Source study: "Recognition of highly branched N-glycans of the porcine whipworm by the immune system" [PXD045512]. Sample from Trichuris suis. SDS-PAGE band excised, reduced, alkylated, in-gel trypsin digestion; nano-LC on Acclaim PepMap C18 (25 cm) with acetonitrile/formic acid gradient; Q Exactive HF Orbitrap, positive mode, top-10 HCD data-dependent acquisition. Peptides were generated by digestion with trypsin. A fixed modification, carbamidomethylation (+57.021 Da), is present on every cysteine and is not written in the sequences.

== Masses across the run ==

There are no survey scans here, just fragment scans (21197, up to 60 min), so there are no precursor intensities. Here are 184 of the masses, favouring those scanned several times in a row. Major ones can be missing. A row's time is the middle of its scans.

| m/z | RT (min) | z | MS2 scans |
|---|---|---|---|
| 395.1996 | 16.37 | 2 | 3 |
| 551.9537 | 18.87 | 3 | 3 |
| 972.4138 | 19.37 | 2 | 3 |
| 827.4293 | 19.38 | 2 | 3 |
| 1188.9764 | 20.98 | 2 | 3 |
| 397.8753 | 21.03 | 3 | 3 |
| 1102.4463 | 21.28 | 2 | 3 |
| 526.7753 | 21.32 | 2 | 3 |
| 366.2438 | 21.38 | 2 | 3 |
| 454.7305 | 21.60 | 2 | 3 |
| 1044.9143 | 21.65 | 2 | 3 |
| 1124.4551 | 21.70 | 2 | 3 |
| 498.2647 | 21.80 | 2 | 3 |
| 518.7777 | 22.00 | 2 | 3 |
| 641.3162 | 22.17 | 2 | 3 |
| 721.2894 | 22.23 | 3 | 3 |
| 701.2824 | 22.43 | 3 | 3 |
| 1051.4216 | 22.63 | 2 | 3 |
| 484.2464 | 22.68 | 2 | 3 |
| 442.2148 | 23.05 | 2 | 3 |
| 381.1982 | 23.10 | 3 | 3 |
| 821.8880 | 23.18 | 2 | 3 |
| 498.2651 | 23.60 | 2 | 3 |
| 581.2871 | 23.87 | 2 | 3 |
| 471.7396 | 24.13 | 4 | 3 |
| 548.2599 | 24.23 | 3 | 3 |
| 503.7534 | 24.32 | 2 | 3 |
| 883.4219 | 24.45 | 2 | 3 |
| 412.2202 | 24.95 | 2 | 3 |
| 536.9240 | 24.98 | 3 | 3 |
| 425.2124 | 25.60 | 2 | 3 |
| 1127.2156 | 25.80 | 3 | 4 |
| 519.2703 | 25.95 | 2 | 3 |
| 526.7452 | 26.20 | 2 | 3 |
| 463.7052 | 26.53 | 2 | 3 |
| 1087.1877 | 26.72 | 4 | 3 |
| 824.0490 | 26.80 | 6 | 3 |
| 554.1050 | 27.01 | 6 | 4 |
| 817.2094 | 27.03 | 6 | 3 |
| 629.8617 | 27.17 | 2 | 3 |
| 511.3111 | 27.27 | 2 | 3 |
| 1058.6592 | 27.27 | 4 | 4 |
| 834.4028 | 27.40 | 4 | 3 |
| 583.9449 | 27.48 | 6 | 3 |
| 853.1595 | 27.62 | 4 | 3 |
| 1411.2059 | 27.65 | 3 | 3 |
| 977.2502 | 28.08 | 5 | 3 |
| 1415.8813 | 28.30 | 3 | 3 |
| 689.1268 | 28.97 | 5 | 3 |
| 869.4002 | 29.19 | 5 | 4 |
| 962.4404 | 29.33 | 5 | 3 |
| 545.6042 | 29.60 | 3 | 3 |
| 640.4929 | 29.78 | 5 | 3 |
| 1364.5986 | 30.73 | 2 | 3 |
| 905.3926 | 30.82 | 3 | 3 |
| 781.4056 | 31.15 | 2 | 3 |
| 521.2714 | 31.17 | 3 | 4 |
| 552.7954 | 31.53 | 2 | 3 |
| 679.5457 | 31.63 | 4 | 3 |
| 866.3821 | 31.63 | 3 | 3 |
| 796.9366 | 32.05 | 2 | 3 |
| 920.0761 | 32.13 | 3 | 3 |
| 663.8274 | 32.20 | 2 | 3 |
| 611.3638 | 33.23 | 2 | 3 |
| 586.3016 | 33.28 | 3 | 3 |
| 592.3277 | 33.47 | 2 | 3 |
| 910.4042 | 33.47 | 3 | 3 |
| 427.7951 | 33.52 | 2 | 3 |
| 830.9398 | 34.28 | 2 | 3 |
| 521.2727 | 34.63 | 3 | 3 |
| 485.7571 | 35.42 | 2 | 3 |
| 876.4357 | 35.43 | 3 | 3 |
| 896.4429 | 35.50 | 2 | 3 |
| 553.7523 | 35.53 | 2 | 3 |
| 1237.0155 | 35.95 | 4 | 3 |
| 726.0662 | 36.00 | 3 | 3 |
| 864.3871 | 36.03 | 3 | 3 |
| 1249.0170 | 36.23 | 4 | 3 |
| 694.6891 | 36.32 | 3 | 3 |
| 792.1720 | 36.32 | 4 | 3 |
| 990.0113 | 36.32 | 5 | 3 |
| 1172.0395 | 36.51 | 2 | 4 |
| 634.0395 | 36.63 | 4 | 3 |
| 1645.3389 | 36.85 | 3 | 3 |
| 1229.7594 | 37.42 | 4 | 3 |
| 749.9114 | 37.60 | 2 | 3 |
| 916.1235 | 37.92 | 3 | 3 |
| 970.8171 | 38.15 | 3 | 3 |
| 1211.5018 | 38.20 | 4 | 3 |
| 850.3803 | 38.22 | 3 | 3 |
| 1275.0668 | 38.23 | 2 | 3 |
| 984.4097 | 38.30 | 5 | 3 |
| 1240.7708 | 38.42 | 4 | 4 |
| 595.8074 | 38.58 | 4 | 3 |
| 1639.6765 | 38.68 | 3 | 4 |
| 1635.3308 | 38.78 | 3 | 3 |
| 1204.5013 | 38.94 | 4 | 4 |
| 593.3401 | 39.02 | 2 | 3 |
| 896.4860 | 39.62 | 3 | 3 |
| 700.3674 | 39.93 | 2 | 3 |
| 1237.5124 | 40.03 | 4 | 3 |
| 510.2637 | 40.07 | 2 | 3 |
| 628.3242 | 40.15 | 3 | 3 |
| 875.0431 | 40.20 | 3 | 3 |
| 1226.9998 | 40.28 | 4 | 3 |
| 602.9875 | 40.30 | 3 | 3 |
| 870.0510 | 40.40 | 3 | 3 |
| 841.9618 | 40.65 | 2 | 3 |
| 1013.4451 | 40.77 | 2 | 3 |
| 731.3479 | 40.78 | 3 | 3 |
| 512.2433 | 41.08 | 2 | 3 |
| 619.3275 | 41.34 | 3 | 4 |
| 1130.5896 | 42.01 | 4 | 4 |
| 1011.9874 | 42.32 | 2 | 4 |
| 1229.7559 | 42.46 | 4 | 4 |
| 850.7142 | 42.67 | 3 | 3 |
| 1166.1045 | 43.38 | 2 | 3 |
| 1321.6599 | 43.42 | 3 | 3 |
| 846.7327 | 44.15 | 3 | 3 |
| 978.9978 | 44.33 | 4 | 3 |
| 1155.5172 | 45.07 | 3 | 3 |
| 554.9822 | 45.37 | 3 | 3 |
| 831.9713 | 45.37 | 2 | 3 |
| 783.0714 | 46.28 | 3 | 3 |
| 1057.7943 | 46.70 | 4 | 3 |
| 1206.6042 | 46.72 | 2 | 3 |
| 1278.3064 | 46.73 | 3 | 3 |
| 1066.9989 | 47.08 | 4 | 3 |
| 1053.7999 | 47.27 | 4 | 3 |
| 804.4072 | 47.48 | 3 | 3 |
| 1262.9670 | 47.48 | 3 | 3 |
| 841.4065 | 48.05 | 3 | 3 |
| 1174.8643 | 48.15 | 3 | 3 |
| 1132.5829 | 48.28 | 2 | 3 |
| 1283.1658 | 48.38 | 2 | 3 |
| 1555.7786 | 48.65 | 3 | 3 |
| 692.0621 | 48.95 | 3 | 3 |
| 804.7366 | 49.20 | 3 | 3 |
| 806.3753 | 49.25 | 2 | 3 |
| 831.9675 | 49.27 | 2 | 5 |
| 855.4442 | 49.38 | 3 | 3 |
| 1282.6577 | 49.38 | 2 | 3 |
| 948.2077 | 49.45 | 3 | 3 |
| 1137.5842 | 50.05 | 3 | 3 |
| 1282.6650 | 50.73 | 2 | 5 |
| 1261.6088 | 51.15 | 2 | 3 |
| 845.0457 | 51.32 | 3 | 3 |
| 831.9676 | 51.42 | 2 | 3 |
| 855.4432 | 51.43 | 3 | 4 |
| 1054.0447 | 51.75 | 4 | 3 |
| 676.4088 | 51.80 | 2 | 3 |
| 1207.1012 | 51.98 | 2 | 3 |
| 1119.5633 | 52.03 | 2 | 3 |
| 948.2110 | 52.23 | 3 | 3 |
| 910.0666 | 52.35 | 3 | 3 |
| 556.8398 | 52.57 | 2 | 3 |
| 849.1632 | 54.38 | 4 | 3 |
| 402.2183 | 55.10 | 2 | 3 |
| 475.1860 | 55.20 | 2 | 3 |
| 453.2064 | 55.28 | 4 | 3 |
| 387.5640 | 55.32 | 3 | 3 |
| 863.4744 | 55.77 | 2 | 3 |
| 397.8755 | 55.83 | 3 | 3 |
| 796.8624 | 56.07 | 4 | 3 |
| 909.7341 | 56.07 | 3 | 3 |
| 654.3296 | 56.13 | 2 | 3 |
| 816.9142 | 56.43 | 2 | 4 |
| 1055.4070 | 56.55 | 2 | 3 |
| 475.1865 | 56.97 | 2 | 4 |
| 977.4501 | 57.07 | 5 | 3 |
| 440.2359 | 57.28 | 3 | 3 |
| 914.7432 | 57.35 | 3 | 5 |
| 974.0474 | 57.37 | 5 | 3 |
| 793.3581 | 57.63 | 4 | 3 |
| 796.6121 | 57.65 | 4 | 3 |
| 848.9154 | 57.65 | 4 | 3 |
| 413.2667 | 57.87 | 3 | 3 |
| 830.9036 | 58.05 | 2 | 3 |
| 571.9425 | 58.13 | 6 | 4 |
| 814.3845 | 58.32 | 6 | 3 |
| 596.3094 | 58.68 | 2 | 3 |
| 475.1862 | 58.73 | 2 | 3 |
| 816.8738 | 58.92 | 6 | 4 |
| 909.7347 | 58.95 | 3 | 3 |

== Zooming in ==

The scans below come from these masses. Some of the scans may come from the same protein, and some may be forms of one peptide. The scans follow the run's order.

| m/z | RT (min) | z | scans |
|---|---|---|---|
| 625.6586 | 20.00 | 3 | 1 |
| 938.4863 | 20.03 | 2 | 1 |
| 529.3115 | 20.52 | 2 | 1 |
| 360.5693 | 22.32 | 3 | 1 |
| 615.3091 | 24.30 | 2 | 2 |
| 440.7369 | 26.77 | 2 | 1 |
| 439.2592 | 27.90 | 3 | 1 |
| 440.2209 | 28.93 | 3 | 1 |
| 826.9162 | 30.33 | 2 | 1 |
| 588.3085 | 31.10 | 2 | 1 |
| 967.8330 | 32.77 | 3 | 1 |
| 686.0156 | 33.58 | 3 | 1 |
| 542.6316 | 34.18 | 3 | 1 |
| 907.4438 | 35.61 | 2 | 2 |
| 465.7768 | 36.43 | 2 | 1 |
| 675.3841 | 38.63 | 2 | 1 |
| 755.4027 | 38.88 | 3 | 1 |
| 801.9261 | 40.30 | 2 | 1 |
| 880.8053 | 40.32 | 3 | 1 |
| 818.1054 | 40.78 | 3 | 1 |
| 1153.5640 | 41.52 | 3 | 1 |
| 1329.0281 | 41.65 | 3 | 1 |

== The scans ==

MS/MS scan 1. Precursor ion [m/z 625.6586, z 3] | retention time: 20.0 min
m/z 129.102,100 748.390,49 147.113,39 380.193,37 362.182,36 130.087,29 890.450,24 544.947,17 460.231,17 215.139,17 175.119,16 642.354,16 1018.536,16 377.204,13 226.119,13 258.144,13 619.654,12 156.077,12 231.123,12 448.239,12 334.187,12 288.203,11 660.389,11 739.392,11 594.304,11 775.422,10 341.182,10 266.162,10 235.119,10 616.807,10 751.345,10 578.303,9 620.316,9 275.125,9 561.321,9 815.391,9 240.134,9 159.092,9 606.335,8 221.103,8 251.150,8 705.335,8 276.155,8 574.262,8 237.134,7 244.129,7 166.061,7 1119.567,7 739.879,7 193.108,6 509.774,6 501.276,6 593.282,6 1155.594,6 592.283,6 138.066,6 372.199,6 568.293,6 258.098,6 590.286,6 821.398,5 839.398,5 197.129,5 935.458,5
Assignment: ELHPDKHKDDVLATEK
Assignment confidence: near certain, 99%
Protein: DnaJ homolog dnj-20 (M514_01959, A0A085NJE8)
Marked peaks: y1-H2O at 129.10; y1-NH3 at 130.09; y1 at 147.11; a2 at 215.14; int(HP) at 235.12; int(DK) at 244.13; int(LH) at 251.15; y2-H2O at 258.14; int(KH) at 266.16; y2 at 276.16; int(PDK) at 341.18; b3-H2O at 362.18; y3 at 377.20; b3 at 380.19; y4 at 448.24; y9 2+ at 509.77; y14 3+ at 544.95; y5 at 561.32; b5-H2O at 574.26; y10 2+ at 578.30; b5 at 592.28; int(PDKHK) at 606.34; p-H2O 3+ at 619.65; y11 2+ at 642.35; y6 at 660.39; y13-H2O 2+ at 739.39; y13-NH3 2+ at 739.88; y13 2+ at 748.39; y7 at 775.42; y8 at 890.45; y9 at 1018.54; y10 at 1155.59

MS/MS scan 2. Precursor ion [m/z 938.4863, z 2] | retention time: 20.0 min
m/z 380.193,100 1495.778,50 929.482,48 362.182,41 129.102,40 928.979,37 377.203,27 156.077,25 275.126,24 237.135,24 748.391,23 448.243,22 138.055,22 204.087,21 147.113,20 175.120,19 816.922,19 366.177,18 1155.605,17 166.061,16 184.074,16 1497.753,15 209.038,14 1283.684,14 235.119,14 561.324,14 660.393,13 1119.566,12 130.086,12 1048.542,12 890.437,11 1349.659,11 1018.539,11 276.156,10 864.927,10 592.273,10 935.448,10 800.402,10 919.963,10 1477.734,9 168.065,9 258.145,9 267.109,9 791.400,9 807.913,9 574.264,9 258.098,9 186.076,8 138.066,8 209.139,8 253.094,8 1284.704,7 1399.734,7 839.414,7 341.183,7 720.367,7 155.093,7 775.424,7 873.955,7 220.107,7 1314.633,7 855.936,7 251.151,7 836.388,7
Assignment: ELHPDKHKDDVLATEK with an M+1 precursor
Assignment confidence: near certain, 99%
Protein: DnaJ homolog dnj-20 (M514_01959, A0A085NJE8)
Marked peaks: y1-H2O at 129.10; y1-NH3 at 130.09; y1 at 147.11; int(HP) at 235.12; int(LH) at 251.15; y2-H2O at 258.15; y2 at 276.16; int(PDK) at 341.18; b3-H2O at 362.18; y3 at 377.20; b3 at 380.19; y4 at 448.24; y5 at 561.32; b5-H2O at 574.26; b5 at 592.27; y6 at 660.39; b6 at 720.37; y13 2+ at 748.39; y7 at 775.42; b14-H2O 2+ at 791.40; b14 2+ at 800.40; y14-H2O 2+ at 807.91; y14 2+ at 816.92; b7-H2O at 839.41; b15-H2O 2+ at 855.94; b15 2+ at 864.93; y8 at 890.44; p-H2O 2+ at 928.98; p-NH3 2+ at 929.48; y9 at 1018.54; y10 at 1155.61; y11 at 1283.68; b11 at 1314.63; y13 at 1495.78

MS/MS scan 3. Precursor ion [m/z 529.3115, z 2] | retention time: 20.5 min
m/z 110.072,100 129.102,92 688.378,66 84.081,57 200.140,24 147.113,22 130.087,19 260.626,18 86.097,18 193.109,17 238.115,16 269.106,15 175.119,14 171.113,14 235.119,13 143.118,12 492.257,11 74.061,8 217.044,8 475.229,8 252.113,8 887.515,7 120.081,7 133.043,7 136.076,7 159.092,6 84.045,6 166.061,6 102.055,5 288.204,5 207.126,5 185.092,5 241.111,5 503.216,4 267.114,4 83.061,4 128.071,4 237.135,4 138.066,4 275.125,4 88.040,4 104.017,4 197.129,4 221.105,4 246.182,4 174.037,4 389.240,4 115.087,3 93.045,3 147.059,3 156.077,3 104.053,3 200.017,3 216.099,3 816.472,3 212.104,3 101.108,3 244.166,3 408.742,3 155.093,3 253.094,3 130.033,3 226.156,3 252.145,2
Assignment: AVAKPVPGYR
Assignment confidence: likely, 75%
Protein: DnaJ homolog dnj-20 (M514_01959, A0A085NJE8), if the peptide is right
Marked peaks: imm(K-NH3) at 84.08; imm(K) at 101.11; imm(Y) at 136.08; a2 at 143.12; b2 at 171.11; y1 at 175.12; y7 2+ at 408.74; y4-NH3 at 475.23; y4 at 492.26; y6 at 688.38; y7 at 816.47; y8 at 887.52

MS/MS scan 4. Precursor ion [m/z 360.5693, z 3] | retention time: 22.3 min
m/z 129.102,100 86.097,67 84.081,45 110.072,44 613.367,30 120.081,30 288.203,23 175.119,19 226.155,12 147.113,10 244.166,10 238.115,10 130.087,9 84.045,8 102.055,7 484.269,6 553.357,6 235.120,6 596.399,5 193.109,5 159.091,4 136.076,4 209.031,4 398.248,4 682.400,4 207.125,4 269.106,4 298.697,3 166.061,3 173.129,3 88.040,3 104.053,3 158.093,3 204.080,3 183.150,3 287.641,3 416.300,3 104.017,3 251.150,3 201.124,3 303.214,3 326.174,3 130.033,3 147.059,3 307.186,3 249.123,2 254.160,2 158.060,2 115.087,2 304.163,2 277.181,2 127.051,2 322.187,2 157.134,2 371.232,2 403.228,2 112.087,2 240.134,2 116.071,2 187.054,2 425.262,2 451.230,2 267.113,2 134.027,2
Assignment: LKPKPLDLR
Assignment confidence: likely, 65%
Protein: Cytochrome oxidase c subunit VIb (M513_07150, A0A085M472), if the peptide is right
Marked peaks: imm(K-NH3) at 84.08; imm(L/I) at 86.10; imm(D) at 88.04; imm(R-NH3) at 112.09; y1-NH3 at 158.09; y1 at 175.12; y2 at 288.20; y5 2+ at 307.19; y6 2+ at 371.23; y3 at 403.23; y5 at 613.37

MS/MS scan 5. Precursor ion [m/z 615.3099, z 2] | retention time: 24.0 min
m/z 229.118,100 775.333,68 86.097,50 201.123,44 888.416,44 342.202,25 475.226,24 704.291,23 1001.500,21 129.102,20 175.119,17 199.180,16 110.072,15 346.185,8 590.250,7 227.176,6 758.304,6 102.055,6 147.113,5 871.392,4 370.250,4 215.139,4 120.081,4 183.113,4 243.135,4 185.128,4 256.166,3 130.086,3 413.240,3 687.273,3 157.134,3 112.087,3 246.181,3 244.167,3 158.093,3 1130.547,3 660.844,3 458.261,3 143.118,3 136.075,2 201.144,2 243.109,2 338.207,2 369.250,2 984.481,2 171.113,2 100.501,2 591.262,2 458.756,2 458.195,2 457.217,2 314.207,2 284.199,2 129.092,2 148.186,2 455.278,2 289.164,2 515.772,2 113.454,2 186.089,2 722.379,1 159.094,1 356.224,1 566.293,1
Assignment: VEIDPNATSGAR
Assignment confidence: likely, 70%
Protein: Uncharacterized protein (M514_11995, A0A085MUU8), if the peptide is right
Marked peaks: imm(L/I) at 86.10; imm(E) at 102.06; imm(R-NH3) at 112.09; y1-NH3 at 158.09; y1 at 175.12; int(NA) at 186.09; a2 at 201.12; int(EI-CO) at 215.14; b2 at 229.12; int(EI) at 243.14; a3 at 314.21; b3 at 342.20; y9-NH3 at 871.39; y9 at 888.42; y10 at 1001.50; y11 at 1130.55

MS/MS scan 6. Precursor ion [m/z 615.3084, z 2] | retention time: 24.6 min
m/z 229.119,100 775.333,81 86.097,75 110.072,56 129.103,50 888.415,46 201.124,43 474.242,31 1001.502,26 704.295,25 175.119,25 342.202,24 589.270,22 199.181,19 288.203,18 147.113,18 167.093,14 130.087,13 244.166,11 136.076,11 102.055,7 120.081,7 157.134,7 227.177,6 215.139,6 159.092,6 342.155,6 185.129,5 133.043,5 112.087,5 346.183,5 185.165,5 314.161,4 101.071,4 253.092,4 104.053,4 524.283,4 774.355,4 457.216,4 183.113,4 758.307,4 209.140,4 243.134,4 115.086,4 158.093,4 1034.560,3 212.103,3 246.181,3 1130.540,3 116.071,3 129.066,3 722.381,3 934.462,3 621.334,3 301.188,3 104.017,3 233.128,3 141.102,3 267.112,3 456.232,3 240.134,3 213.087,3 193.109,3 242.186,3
Assignment: VEIDPNATSGAR
Assignment confidence: long shot, 35%
Protein: Uncharacterized protein (M514_11995, A0A085MUU8), if the peptide is right
Marked peaks: imm(L/I) at 86.10; imm(E) at 102.06; imm(R-NH3) at 112.09; y1-NH3 at 158.09; y1 at 175.12; a2 at 201.12; b2 at 229.12; b3 at 342.20; y9 at 888.42; y10 at 1001.50; y11 at 1130.54

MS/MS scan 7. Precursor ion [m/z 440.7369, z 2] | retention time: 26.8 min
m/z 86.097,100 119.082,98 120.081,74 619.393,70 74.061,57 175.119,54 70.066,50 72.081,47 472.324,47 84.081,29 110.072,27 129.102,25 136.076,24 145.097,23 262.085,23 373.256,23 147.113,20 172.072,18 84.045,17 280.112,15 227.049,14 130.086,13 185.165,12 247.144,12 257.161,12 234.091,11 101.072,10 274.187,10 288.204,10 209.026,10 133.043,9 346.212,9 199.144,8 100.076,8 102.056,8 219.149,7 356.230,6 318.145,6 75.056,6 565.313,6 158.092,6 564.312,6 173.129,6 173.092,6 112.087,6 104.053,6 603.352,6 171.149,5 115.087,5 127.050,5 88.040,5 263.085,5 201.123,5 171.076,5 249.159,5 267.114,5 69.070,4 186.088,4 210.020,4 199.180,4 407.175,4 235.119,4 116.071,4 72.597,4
Assignment: TCFVVVR
Assignment confidence: very likely, 90%
Protein: Aspartate--tRNA ligase, cytoplasmic (M513_05883, A0A085M7H7)
Marked peaks: imm(V) at 72.08; a1 at 74.06; imm(R-NH3) at 112.09; imm(F) at 120.08; imm(C(cam)) at 133.04; y1-NH3 at 158.09; y1 at 175.12; a2 at 234.09; y2-NH3 at 257.16; b2 at 262.09; y2 at 274.19; int(FVV) at 346.21; y3-NH3 at 356.23; y3 at 373.26; int(CFV) at 407.18; y4 at 472.32; y5 at 619.39

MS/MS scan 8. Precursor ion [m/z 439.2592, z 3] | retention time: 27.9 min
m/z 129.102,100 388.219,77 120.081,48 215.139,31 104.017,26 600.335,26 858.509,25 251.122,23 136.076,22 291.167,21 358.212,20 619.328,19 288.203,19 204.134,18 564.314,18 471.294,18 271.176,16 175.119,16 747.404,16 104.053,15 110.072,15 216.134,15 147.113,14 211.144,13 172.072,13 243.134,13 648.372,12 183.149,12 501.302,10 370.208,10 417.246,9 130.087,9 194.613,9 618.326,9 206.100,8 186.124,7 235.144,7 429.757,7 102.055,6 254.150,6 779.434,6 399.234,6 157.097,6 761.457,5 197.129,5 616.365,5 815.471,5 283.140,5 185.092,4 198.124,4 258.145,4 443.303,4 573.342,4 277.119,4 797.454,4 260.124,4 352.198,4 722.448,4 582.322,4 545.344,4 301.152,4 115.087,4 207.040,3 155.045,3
Assignment: LESKPLFLPSGK
Assignment confidence: near certain, 99%
Protein: Uncharacterized protein (M514_00512, A0A085NRL3)
Marked peaks: imm(E) at 102.06; imm(F) at 120.08; y1-H2O at 129.10; y1-NH3 at 130.09; y1 at 147.11; y2-H2O at 186.12; y4 2+ at 194.61; y2 at 204.13; a2 at 215.14; b2 at 243.13; y3 at 291.17; int(PLF) at 358.21; y4-H2O at 370.21; y4 at 388.22; b7-H2O 2+ at 399.23; y8 2+ at 429.76; int(PLFL) at 471.29; y5 at 501.30; y6 at 648.37; y7 at 761.46; b7-H2O at 797.45; b7 at 815.47; y8 at 858.51

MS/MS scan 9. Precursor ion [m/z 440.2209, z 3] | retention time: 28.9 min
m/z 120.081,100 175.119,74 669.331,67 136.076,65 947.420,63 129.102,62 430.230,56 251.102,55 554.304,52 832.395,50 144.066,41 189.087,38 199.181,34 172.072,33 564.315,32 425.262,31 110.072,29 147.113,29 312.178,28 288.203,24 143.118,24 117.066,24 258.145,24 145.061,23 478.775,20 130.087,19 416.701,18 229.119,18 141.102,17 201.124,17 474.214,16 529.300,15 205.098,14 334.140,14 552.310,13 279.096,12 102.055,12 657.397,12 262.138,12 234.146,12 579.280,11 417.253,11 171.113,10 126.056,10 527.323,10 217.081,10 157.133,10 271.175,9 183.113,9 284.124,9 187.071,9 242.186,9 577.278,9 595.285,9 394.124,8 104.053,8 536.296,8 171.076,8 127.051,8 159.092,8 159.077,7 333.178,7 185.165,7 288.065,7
Assignment: SGLIDYDELHR with an M+1 precursor
Assignment confidence: near certain, 99%
Protein: Serine hydroxymethyltransferase (M513_11586, A0A085LRE6)
Marked peaks: imm(E) at 102.06; imm(H) at 110.07; a2 at 117.07; b2-H2O at 127.05; imm(Y) at 136.08; b2 at 145.06; y1 at 175.12; b3 at 258.15; y2 at 312.18; int(DYD) at 394.12; y6 2+ at 416.70; y3 at 425.26; y7 2+ at 474.21; y4-H2O at 536.30; y4 at 554.30; y5 at 669.33; y6 at 832.40; y7 at 947.42

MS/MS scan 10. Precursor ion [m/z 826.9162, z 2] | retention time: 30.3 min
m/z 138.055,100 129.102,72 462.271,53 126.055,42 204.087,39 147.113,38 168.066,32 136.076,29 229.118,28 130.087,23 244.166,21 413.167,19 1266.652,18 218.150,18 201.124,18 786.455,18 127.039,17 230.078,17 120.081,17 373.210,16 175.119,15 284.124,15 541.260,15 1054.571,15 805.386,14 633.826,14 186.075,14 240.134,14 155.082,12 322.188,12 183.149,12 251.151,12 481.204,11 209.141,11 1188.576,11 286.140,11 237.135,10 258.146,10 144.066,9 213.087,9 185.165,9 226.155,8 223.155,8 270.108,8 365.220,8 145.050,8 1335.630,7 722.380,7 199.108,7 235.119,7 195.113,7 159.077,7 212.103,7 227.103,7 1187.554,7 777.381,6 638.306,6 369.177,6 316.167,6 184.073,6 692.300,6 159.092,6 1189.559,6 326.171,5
Assignment: VEGTPDGPNPNIPFAK
Assignment confidence: near certain, 99%
Protein: Uncharacterized protein (M514_00512, A0A085NRL3)
Marked peaks: imm(F) at 120.08; y1-H2O at 129.10; y1-NH3 at 130.09; y1 at 147.11; a2 at 201.12; y2 at 218.15; b2 at 229.12; a3 at 258.15; int(PDG) at 270.11; b3 at 286.14; int(PFA) at 316.17; y3 at 365.22; b4-H2O at 369.18; y4 at 462.27; int(PDGPN) at 481.20; y12 2+ at 633.83; y15 2+ at 777.38; y7 at 786.46; y10 at 1054.57; y12 at 1266.65

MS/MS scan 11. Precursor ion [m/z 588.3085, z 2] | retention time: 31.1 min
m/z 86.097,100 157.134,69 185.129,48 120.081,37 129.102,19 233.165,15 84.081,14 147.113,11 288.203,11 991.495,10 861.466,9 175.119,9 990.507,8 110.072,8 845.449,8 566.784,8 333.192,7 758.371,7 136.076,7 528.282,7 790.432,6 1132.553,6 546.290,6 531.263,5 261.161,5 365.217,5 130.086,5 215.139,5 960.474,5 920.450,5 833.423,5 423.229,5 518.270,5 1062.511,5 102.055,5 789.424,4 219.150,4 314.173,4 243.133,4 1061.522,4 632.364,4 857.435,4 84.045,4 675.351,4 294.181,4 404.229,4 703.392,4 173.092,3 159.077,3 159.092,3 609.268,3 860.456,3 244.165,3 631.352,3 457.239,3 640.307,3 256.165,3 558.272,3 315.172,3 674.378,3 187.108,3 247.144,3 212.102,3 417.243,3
Assignment: LAASGTFYAFK
Assignment confidence: near certain, 99%
Protein: Uncharacterized protein (M514_00512, A0A085NRL3)
Marked peaks: imm(K-NH3) at 84.08; imm(L/I) at 86.10; imm(F) at 120.08; y1-H2O at 129.10; y1-NH3 at 130.09; imm(Y) at 136.08; y1 at 147.11; a2 at 157.13; int(AS) at 159.08; b2 at 185.13; b3 at 256.17; y2 at 294.18; y3 at 365.22; y4 at 528.28; y5 at 675.35; y7 at 833.42; y8 at 920.45; y9 at 991.50

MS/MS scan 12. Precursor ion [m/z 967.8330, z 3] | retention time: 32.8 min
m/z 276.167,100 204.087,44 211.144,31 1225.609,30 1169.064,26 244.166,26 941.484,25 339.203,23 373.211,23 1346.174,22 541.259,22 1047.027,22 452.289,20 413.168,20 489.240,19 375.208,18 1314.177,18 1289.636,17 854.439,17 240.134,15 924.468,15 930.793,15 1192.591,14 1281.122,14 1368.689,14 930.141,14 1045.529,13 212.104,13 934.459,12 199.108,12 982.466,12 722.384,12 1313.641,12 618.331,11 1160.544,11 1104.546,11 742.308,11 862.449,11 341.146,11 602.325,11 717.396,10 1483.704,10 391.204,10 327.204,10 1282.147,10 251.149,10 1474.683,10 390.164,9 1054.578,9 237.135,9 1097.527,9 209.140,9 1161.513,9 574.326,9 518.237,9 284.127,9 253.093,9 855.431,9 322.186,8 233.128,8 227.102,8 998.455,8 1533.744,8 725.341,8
Assignment: LPLQIEDAARPVDDEGQLSHVNLDTR
Assignment confidence: near certain, 99%
Protein: Aspartate--tRNA ligase, cytoplasmic (M513_05883, A0A085M7H7)
Marked peaks: int(HV-CO) at 209.14; b2 at 211.14; int(HV) at 237.14; y2 at 276.17; int(VNL) at 327.20; int(PLQ) at 339.20; b4 at 452.29; y5 at 618.33; y6 at 717.40; y7 at 854.44; b17 2+ at 924.47; y25 3+ at 930.14; y8 at 941.48; y19 2+ at 1047.03; y9 at 1054.58; y20 2+ at 1104.55; y21-NH3 2+ at 1160.54; y21 2+ at 1169.06; y22 2+ at 1225.61; y23-NH3 2+ at 1281.12; y23 2+ at 1289.64; b24 2+ at 1313.64; y24 2+ at 1346.17; y12 at 1368.69; y13 at 1483.70

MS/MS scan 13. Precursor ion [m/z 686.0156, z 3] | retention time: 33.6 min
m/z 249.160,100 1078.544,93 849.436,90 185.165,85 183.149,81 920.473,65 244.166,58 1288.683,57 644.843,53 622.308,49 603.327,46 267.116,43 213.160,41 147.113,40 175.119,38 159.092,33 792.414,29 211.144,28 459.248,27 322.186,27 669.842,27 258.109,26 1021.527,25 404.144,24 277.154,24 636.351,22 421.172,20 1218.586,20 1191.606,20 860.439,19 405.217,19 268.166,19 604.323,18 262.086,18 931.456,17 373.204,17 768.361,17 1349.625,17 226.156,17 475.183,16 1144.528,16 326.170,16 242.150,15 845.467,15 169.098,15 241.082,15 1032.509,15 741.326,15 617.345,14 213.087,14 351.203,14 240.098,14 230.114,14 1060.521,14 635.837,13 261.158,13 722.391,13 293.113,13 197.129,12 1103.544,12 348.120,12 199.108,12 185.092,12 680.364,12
Assignment: YLQEYAPLGTAGGIYHFR
Assignment confidence: near certain, 99%
Protein: Uncharacterized protein (M514_00512, A0A085NRL3)
Marked peaks: int(AP) at 169.10; y1 at 175.12; int(PL-CO) at 183.15; int(PL) at 211.14; int(GTA) at 230.11; int(QE-H2O) at 240.10; int(LQ) at 242.15; a2 at 249.16; int(QE) at 258.11; int(PLG) at 268.17; b2 at 277.15; int(EY) at 293.11; y2 at 322.19; b3 at 405.22; int(QEY) at 421.17; y3 at 459.25; y4 at 622.31; y12-H2O 2+ at 635.84; y12 2+ at 644.84; y13 2+ at 680.36; b6 at 768.36; y6 at 792.41; y7 at 849.44; y8 at 920.47; y9 at 1021.53; y10-H2O at 1060.52; y10 at 1078.54; y12 at 1288.68

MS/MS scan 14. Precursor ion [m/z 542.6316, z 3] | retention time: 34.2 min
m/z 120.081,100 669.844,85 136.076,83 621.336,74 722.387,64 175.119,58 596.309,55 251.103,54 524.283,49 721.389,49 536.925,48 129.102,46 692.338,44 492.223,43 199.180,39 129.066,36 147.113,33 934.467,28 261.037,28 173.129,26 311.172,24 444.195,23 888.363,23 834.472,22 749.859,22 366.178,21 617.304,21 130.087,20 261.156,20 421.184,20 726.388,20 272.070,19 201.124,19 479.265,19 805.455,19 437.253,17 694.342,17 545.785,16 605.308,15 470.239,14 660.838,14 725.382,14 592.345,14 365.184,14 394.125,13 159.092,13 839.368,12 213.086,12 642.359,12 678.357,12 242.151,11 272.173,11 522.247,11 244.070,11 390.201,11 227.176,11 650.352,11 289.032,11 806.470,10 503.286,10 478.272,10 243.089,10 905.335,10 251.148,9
Assignment: VEHLLELVSIACNK with an M+1 precursor
Assignment confidence: near certain, 99%
Protein: Serine hydroxymethyltransferase (M513_11586, A0A085LRE6)
Marked peaks: y1-H2O at 129.10; y1-NH3 at 130.09; y1 at 147.11; a2 at 201.12; y2 at 261.16; b3 at 366.18; y3 at 421.18; b4 at 479.27; y4 at 492.22; b5 at 592.35; y5 at 605.31; y6 at 692.34; b6 at 721.39; b6 M+1 at 722.39; b7 at 834.47

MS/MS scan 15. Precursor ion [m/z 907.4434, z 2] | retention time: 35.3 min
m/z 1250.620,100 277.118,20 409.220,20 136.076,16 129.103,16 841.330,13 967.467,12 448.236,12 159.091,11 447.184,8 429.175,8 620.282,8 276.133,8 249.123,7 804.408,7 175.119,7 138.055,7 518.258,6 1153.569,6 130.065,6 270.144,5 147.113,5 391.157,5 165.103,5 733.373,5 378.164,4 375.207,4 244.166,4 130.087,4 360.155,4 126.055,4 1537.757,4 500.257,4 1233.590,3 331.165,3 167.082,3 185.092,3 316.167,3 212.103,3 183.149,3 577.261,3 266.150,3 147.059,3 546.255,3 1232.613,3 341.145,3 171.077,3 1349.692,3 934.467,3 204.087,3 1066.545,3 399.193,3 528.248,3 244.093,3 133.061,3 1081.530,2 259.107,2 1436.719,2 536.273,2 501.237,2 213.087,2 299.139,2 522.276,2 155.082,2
Assignment: FQDLSAAYEVLSNDNK
Assignment confidence: very likely, 90%
Protein: DnaJ homolog dnj-20 (M514_01959, A0A085NJE8)
Marked peaks: y1-H2O at 129.10; y1-NH3 at 130.09; imm(Y) at 136.08; y1 at 147.11; b2-NH3 at 259.11; b2 at 276.13; b3 at 391.16; y5 at 577.26; y9 at 1081.53
Probably co-isolated: FQTSVPSVYAIGDCIR (2+, m/z 906.95): y1 at 175.12; y3 at 448.24; y5 at 620.28; y7 at 804.41; y8 at 967.47; y10 at 1153.57; y11 at 1250.62; y12 at 1349.69; y13 at 1436.72

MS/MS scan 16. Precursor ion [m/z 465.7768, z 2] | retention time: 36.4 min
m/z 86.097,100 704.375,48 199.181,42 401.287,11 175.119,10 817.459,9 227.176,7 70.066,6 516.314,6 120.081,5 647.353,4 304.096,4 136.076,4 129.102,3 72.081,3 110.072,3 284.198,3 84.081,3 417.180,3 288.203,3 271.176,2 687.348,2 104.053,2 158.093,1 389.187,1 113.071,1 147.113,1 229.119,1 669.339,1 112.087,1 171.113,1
Assignment: LLGMDLLR
Assignment confidence: near certain, 99%
Protein: Iron-binding zinc finger CDGSH type domain-containing protein (M514_05046, A0A085NCV3)
Marked peaks: imm(L/I) at 86.10; imm(M) at 104.05; imm(R-NH3) at 112.09; y1-NH3 at 158.09; int(LG) at 171.11; y1 at 175.12; a2 at 199.18; b2 at 227.18; int(DL) at 229.12; y2-NH3 at 271.18; b3 at 284.20; y2 at 288.20; int(GMD) at 304.10; y3 at 401.29; int(LGMD) at 417.18; y4 at 516.31; y5 at 647.35; y6-NH3 at 687.35; y6 at 704.38; y7 at 817.46

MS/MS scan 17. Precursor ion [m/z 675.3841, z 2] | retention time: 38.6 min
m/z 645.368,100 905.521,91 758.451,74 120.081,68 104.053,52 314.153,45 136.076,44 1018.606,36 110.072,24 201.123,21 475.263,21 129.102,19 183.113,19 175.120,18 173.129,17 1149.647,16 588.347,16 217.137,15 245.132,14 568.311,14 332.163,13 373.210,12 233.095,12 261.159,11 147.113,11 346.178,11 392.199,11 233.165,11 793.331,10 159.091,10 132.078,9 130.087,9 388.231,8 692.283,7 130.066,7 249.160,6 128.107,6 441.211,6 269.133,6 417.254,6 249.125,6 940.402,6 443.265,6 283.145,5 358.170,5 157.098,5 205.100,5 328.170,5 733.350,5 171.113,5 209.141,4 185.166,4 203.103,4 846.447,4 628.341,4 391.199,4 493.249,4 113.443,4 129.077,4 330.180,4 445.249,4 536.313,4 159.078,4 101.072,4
Assignment: VTMLFLGLSNVR
Assignment confidence: near certain, 99%
Protein: Aspartate--tRNA ligase, cytoplasmic (M513_05883, A0A085M7H7)
Marked peaks: imm(M) at 104.05; imm(F) at 120.08; int(LG) at 171.11; a2 at 173.13; y1 at 175.12; b2-H2O at 183.11; b2 at 201.12; int(TM-CO) at 205.10; int(ML-CO) at 217.14; int(TM) at 233.10; int(LF-CO) at 233.17; int(ML) at 245.13; int(LF) at 261.16; b3-H2O at 314.15; int(TML-H2O) at 328.17; b3 at 332.16; int(TML) at 346.18; y3 at 388.23; int(MLF) at 392.20; a4 at 417.25; b4 at 445.25; y4 at 475.26; int(TMLF) at 493.25; y5 at 588.35; y6-NH3 at 628.34; y6 at 645.37; y7 at 758.45; y8 at 905.52; y9 at 1018.61; y10 at 1149.65

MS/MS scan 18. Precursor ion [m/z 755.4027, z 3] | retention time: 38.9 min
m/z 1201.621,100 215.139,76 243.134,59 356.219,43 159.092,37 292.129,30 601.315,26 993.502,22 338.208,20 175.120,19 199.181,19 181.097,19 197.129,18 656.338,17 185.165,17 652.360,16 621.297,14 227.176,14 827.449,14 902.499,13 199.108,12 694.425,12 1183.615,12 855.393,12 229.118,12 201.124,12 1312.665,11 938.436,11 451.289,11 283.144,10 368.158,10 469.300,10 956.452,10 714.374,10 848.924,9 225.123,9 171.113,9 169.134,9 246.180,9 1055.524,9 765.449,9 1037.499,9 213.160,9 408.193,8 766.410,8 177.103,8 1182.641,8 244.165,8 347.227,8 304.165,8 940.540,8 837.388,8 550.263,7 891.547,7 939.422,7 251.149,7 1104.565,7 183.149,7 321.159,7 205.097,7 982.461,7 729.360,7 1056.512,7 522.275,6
Assignment: EILLVGFYQPSDHLASFTVK
Assignment confidence: near certain, 99%
Protein: Uncharacterized protein (M514_00512, A0A085NRL3)
Marked peaks: int(GF-CO) at 177.10; int(LV-CO) at 185.17; int(IL-CO) at 199.18; int(TV) at 201.12; int(GF) at 205.10; int(LV) at 213.16; a2 at 215.14; b2-H2O at 225.12; int(IL) at 227.18; b2 at 243.13; y2 at 246.18; int(HL) at 251.15; int(YQ) at 292.13; int(VGF) at 304.17; b3-H2O at 338.21; y3 at 347.23; b3 at 356.22; int(GFY) at 368.16; b4-H2O at 451.29; b4 at 469.30; int(PSDHL) at 550.26; y11 2+ at 601.32; int(PSDHLA) at 621.30; y6 at 652.36; y12-H2O 2+ at 656.34; y7 at 765.45; y15 2+ at 848.92; y8 at 902.50; y10 at 1104.57; y11-H2O at 1183.62; y11 at 1201.62; y12-NH3 at 1312.67

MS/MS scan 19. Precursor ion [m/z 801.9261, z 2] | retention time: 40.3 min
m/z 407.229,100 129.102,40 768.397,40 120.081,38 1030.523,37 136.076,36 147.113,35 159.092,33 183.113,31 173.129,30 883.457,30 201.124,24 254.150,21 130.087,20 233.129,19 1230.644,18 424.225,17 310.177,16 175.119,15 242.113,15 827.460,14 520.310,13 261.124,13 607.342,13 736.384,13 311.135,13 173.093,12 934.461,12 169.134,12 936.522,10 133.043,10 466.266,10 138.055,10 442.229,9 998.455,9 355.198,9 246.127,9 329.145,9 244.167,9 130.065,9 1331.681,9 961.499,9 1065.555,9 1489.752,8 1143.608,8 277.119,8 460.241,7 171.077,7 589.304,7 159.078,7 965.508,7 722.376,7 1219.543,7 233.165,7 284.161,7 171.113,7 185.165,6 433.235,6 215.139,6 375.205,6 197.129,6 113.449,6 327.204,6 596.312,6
Assignment: ISATSLFFESLPYK
Assignment confidence: near certain, 99%
Protein: Serine hydroxymethyltransferase (M513_11586, A0A085LRE6)
Marked peaks: imm(F) at 120.08; y1-H2O at 129.10; y1-NH3 at 130.09; imm(Y) at 136.08; y1 at 147.11; int(SA) at 159.08; int(AT) at 173.09; a2 at 173.13; b2-H2O at 183.11; b2 at 201.12; int(PY-CO) at 233.13; a3 at 244.17; b3-H2O at 254.15; int(PY) at 261.12; int(FE) at 277.12; y2 at 310.18; b4-H2O at 355.20; y3 at 407.23; y7 2+ at 442.23; b5 at 460.24; y4 at 520.31; y5 at 607.34; y6 at 736.38; y7 at 883.46; y8 at 1030.52; y9 at 1143.61; y10 at 1230.64; y11 at 1331.68; y13 at 1489.75

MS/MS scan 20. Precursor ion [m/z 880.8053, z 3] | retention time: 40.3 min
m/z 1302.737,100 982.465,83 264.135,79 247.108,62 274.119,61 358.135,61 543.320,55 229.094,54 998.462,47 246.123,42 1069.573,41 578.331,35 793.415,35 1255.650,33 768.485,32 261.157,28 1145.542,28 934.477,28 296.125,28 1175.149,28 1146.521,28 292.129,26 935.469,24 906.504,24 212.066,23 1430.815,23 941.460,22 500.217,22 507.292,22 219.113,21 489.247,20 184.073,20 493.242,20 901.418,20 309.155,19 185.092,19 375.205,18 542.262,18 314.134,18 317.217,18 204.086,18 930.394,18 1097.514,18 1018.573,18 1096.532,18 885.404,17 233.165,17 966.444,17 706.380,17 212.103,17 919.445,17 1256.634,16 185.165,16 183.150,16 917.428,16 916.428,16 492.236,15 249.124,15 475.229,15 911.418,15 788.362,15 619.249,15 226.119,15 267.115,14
Assignment: QYPSEPFTFLKPSLVLSYPEGIK
Assignment confidence: very likely, 90%
Protein: Aspartate--tRNA ligase, cytoplasmic (M513_05883, A0A085M7H7)
Marked peaks: a2 at 264.14; b2-H2O at 274.12; b2 at 292.13; int(PSE-H2O) at 296.13; int(PSE) at 314.13; y3 at 317.22; y5 at 543.32; y6 at 706.38; y7 at 793.42; y8 at 906.50; y18 2+ at 1018.57; b9 at 1097.51; y21 2+ at 1175.15; y12 at 1302.74; y13 at 1430.82

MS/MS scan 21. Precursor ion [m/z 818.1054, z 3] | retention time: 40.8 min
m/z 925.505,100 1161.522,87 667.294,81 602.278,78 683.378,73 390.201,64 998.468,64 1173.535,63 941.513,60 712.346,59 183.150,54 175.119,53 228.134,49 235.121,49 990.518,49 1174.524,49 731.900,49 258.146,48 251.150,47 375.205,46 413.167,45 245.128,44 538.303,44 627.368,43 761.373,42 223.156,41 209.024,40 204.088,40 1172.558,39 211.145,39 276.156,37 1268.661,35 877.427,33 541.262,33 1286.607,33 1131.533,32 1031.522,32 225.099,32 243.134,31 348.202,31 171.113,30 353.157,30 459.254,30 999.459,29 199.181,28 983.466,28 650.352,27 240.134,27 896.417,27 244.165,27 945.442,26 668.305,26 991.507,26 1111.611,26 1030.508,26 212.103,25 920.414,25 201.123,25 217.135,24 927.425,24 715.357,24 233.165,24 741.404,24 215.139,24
Assignment: SHQWQPLIPPPFVPLLPNDEK
Assignment confidence: near certain, 99%
Protein: Zasp-like motif domain-containing protein (M513_00952, A0A085MLU3)
Marked peaks: b2 at 225.10; y2-H2O at 258.15; y2 at 276.16; b3 at 353.16; int(PPPFV) at 538.30; y5 at 602.28; int(PLLPND) at 650.35; b5 at 667.29; y12 2+ at 683.38; y6 at 715.36; y13 2+ at 731.90; b7 at 877.43; y8 at 925.51; b8 at 990.52

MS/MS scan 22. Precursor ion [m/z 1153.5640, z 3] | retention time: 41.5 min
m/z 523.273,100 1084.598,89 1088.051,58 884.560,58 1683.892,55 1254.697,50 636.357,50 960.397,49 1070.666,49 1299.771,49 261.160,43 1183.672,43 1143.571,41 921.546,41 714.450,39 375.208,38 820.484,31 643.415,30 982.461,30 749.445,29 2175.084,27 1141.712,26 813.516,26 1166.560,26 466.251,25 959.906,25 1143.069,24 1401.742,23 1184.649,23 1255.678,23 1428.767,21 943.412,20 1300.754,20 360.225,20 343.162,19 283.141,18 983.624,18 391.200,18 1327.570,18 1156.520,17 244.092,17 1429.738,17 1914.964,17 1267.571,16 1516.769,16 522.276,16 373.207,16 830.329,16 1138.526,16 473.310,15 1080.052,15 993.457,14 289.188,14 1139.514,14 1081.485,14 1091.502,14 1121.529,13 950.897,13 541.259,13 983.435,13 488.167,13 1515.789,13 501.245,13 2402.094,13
Assignment: LNEDEWGVNVQPYSGSPANFAVYTALLGPHGR
Assignment confidence: near certain, 99%
Protein: Serine hydroxymethyltransferase (M513_11586, A0A085LRE6)
Marked peaks: int(NE) at 244.09; int(PAN) at 283.14; y4 at 466.25; int(PANFA) at 501.25; y5 at 523.27; y6 at 636.36; y7 at 749.45; y8 at 820.48; b8 at 943.41; y10 at 1084.60; y21 2+ at 1088.05; b10-H2O at 1138.53; b10-NH3 at 1139.51; y22-H2O 2+ at 1143.07; y22-NH3 2+ at 1143.57; b10 at 1156.52; y11 at 1183.67; y12 at 1254.70; b11-NH3 at 1267.57; y13 at 1401.74; y27 2+ at 1429.74; y14 at 1515.79; y16 at 1683.89; y19 at 1914.96; y21 at 2175.08

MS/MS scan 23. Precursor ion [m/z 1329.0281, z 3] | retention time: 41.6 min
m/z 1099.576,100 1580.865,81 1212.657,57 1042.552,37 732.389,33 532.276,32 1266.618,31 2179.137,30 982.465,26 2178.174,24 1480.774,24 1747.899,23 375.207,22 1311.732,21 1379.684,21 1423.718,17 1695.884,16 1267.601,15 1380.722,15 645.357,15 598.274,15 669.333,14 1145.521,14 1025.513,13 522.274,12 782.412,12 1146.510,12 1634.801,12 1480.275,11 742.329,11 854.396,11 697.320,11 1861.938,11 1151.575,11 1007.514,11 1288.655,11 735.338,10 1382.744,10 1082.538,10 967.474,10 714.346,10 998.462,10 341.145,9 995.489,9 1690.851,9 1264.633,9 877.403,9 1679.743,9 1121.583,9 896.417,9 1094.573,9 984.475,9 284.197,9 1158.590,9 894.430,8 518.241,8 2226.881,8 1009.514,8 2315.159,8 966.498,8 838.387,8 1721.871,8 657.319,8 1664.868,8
Assignment: LAVSGDNGPTIIGDVFIHPSAQ[+0.9840]VDPTAVIGPNVSIGNDVK
Assignment confidence: likely, 80%
Close rivals: LAVSGDNGPTIIGDVFIHPSAQVDPTAVIGPNVSIGNDVK with an M+1 precursor [long shot, 5%]
The 1 Da shift has two readings: isotope or deamidation.
Protein: Uncharacterized protein (M514_00512, A0A085NRL3)
Marked peaks (first sequence): b3 at 284.20; y5 at 532.28; y6 at 645.36; b7 at 657.32; b8-NH3 at 697.32; b8 at 714.35; y7 at 732.39; y16-NH3 2+ at 782.41; b10-H2O at 894.43; b11-H2O at 1007.51; b11 at 1025.51; y10 at 1042.55; y11-NH3 at 1082.54; y11 at 1099.58; b12-NH3 at 1121.58; y23 2+ at 1158.59; y12 at 1212.66; y25 2+ at 1288.66; y13 at 1311.73; y14 at 1382.74; y29 2+ at 1480.77; y16 at 1580.87; y33 2+ at 1664.87; y17 at 1695.88; y34 2+ at 1721.87; b38-NH3 2+ at 1861.94; y22 at 2179.14

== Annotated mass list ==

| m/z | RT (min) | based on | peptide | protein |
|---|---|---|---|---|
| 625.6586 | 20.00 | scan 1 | ELHPDKHKDDVLATEK | DnaJ homolog dnj-20 (A0A085NJE8) |
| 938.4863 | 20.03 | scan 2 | ELHPDKHKDDVLATEK with an M+1 precursor | DnaJ homolog dnj-20 (A0A085NJE8) |
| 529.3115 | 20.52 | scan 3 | AVAKPVPGYR (uncertain) | DnaJ homolog dnj-20 (A0A085NJE8), if the peptide is right |
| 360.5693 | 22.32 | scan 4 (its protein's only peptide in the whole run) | LKPKPLDLR (uncertain) | Cytochrome oxidase c subunit VIb (A0A085M472), if the peptide is right (rests on one peptide) |
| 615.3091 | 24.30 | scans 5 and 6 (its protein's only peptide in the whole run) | VEIDPNATSGAR (uncertain) | Uncharacterized protein (A0A085MUU8), if the peptide is right (rests on one peptide) |
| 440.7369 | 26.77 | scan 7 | TCFVVVR | Aspartate--tRNA ligase, cytoplasmic (A0A085M7H7) |
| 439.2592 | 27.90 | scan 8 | LESKPLFLPSGK | Uncharacterized protein (A0A085NRL3) |
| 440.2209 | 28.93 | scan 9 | SGLIDYDELHR with an M+1 precursor | Serine hydroxymethyltransferase (A0A085LRE6) |
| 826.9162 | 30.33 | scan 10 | VEGTPDGPNPNIPFAK | Uncharacterized protein (A0A085NRL3) |
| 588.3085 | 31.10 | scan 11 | LAASGTFYAFK | Uncharacterized protein (A0A085NRL3) |
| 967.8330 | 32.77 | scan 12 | LPLQIEDAARPVDDEGQLSHVNLDTR | Aspartate--tRNA ligase, cytoplasmic (A0A085M7H7) |
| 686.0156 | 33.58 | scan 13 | YLQEYAPLGTAGGIYHFR | Uncharacterized protein (A0A085NRL3) |
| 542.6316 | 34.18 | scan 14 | VEHLLELVSIACNK with an M+1 precursor | Serine hydroxymethyltransferase (A0A085LRE6) |
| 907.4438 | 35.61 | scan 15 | FQDLSAAYEVLSNDNK | DnaJ homolog dnj-20 (A0A085NJE8) |
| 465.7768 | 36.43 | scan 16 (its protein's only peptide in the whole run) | LLGMDLLR | Iron-binding zinc finger CDGSH type domain-containing protein (A0A085NCV3) (rests on one peptide) |
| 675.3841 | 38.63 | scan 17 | VTMLFLGLSNVR | Aspartate--tRNA ligase, cytoplasmic (A0A085M7H7) |
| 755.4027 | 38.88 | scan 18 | EILLVGFYQPSDHLASFTVK | Uncharacterized protein (A0A085NRL3) |
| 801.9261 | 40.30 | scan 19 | ISATSLFFESLPYK | Serine hydroxymethyltransferase (A0A085LRE6) |
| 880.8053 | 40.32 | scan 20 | QYPSEPFTFLKPSLVLSYPEGIK | Aspartate--tRNA ligase, cytoplasmic (A0A085M7H7) |
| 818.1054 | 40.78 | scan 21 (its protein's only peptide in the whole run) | SHQWQPLIPPPFVPLLPNDEK | Zasp-like motif domain-containing protein (A0A085MLU3) (rests on one peptide) |
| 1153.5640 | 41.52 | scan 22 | LNEDEWGVNVQPYSGSPANFAVYTALLGPHGR | Serine hydroxymethyltransferase (A0A085LRE6) |
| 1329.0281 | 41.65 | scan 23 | LAVSGDNGPTIIGDVFIHPSAQ[+0.9840]VDPTAVIGPNVSIGNDVK (uncertain) | Uncharacterized protein (A0A085NRL3) |

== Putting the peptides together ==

- Scans 1, 2 and 15: 2 peptides of DnaJ homolog dnj-20 (M514_01959, A0A085NJE8). These scans cover residues 104-135 of its 1743 residues. Scan 3 may belong here too.
- Scans 7, 12, 17 and 20: 4 peptides of Aspartate--tRNA ligase, cytoplasmic (M513_05883, A0A085M7H7). These scans cover residues 120-126, 197-222, 374-396 and 519-530 of its 544 residues.
- Scans 8, 10, 11, 13, 18 and 23: 6 peptides of Uncharacterized protein (M514_00512, A0A085NRL3). These scans cover residues 63-82, 94-111, 241-251, 284-323 and 364-391 of its 432 residues.
- Scans 9, 14, 19 and 22: 4 peptides of Serine hydroxymethyltransferase (M513_11586, A0A085LRE6). These scans cover residues 149-180, 203-216, 221-231 and 415-428 of its 471 residues.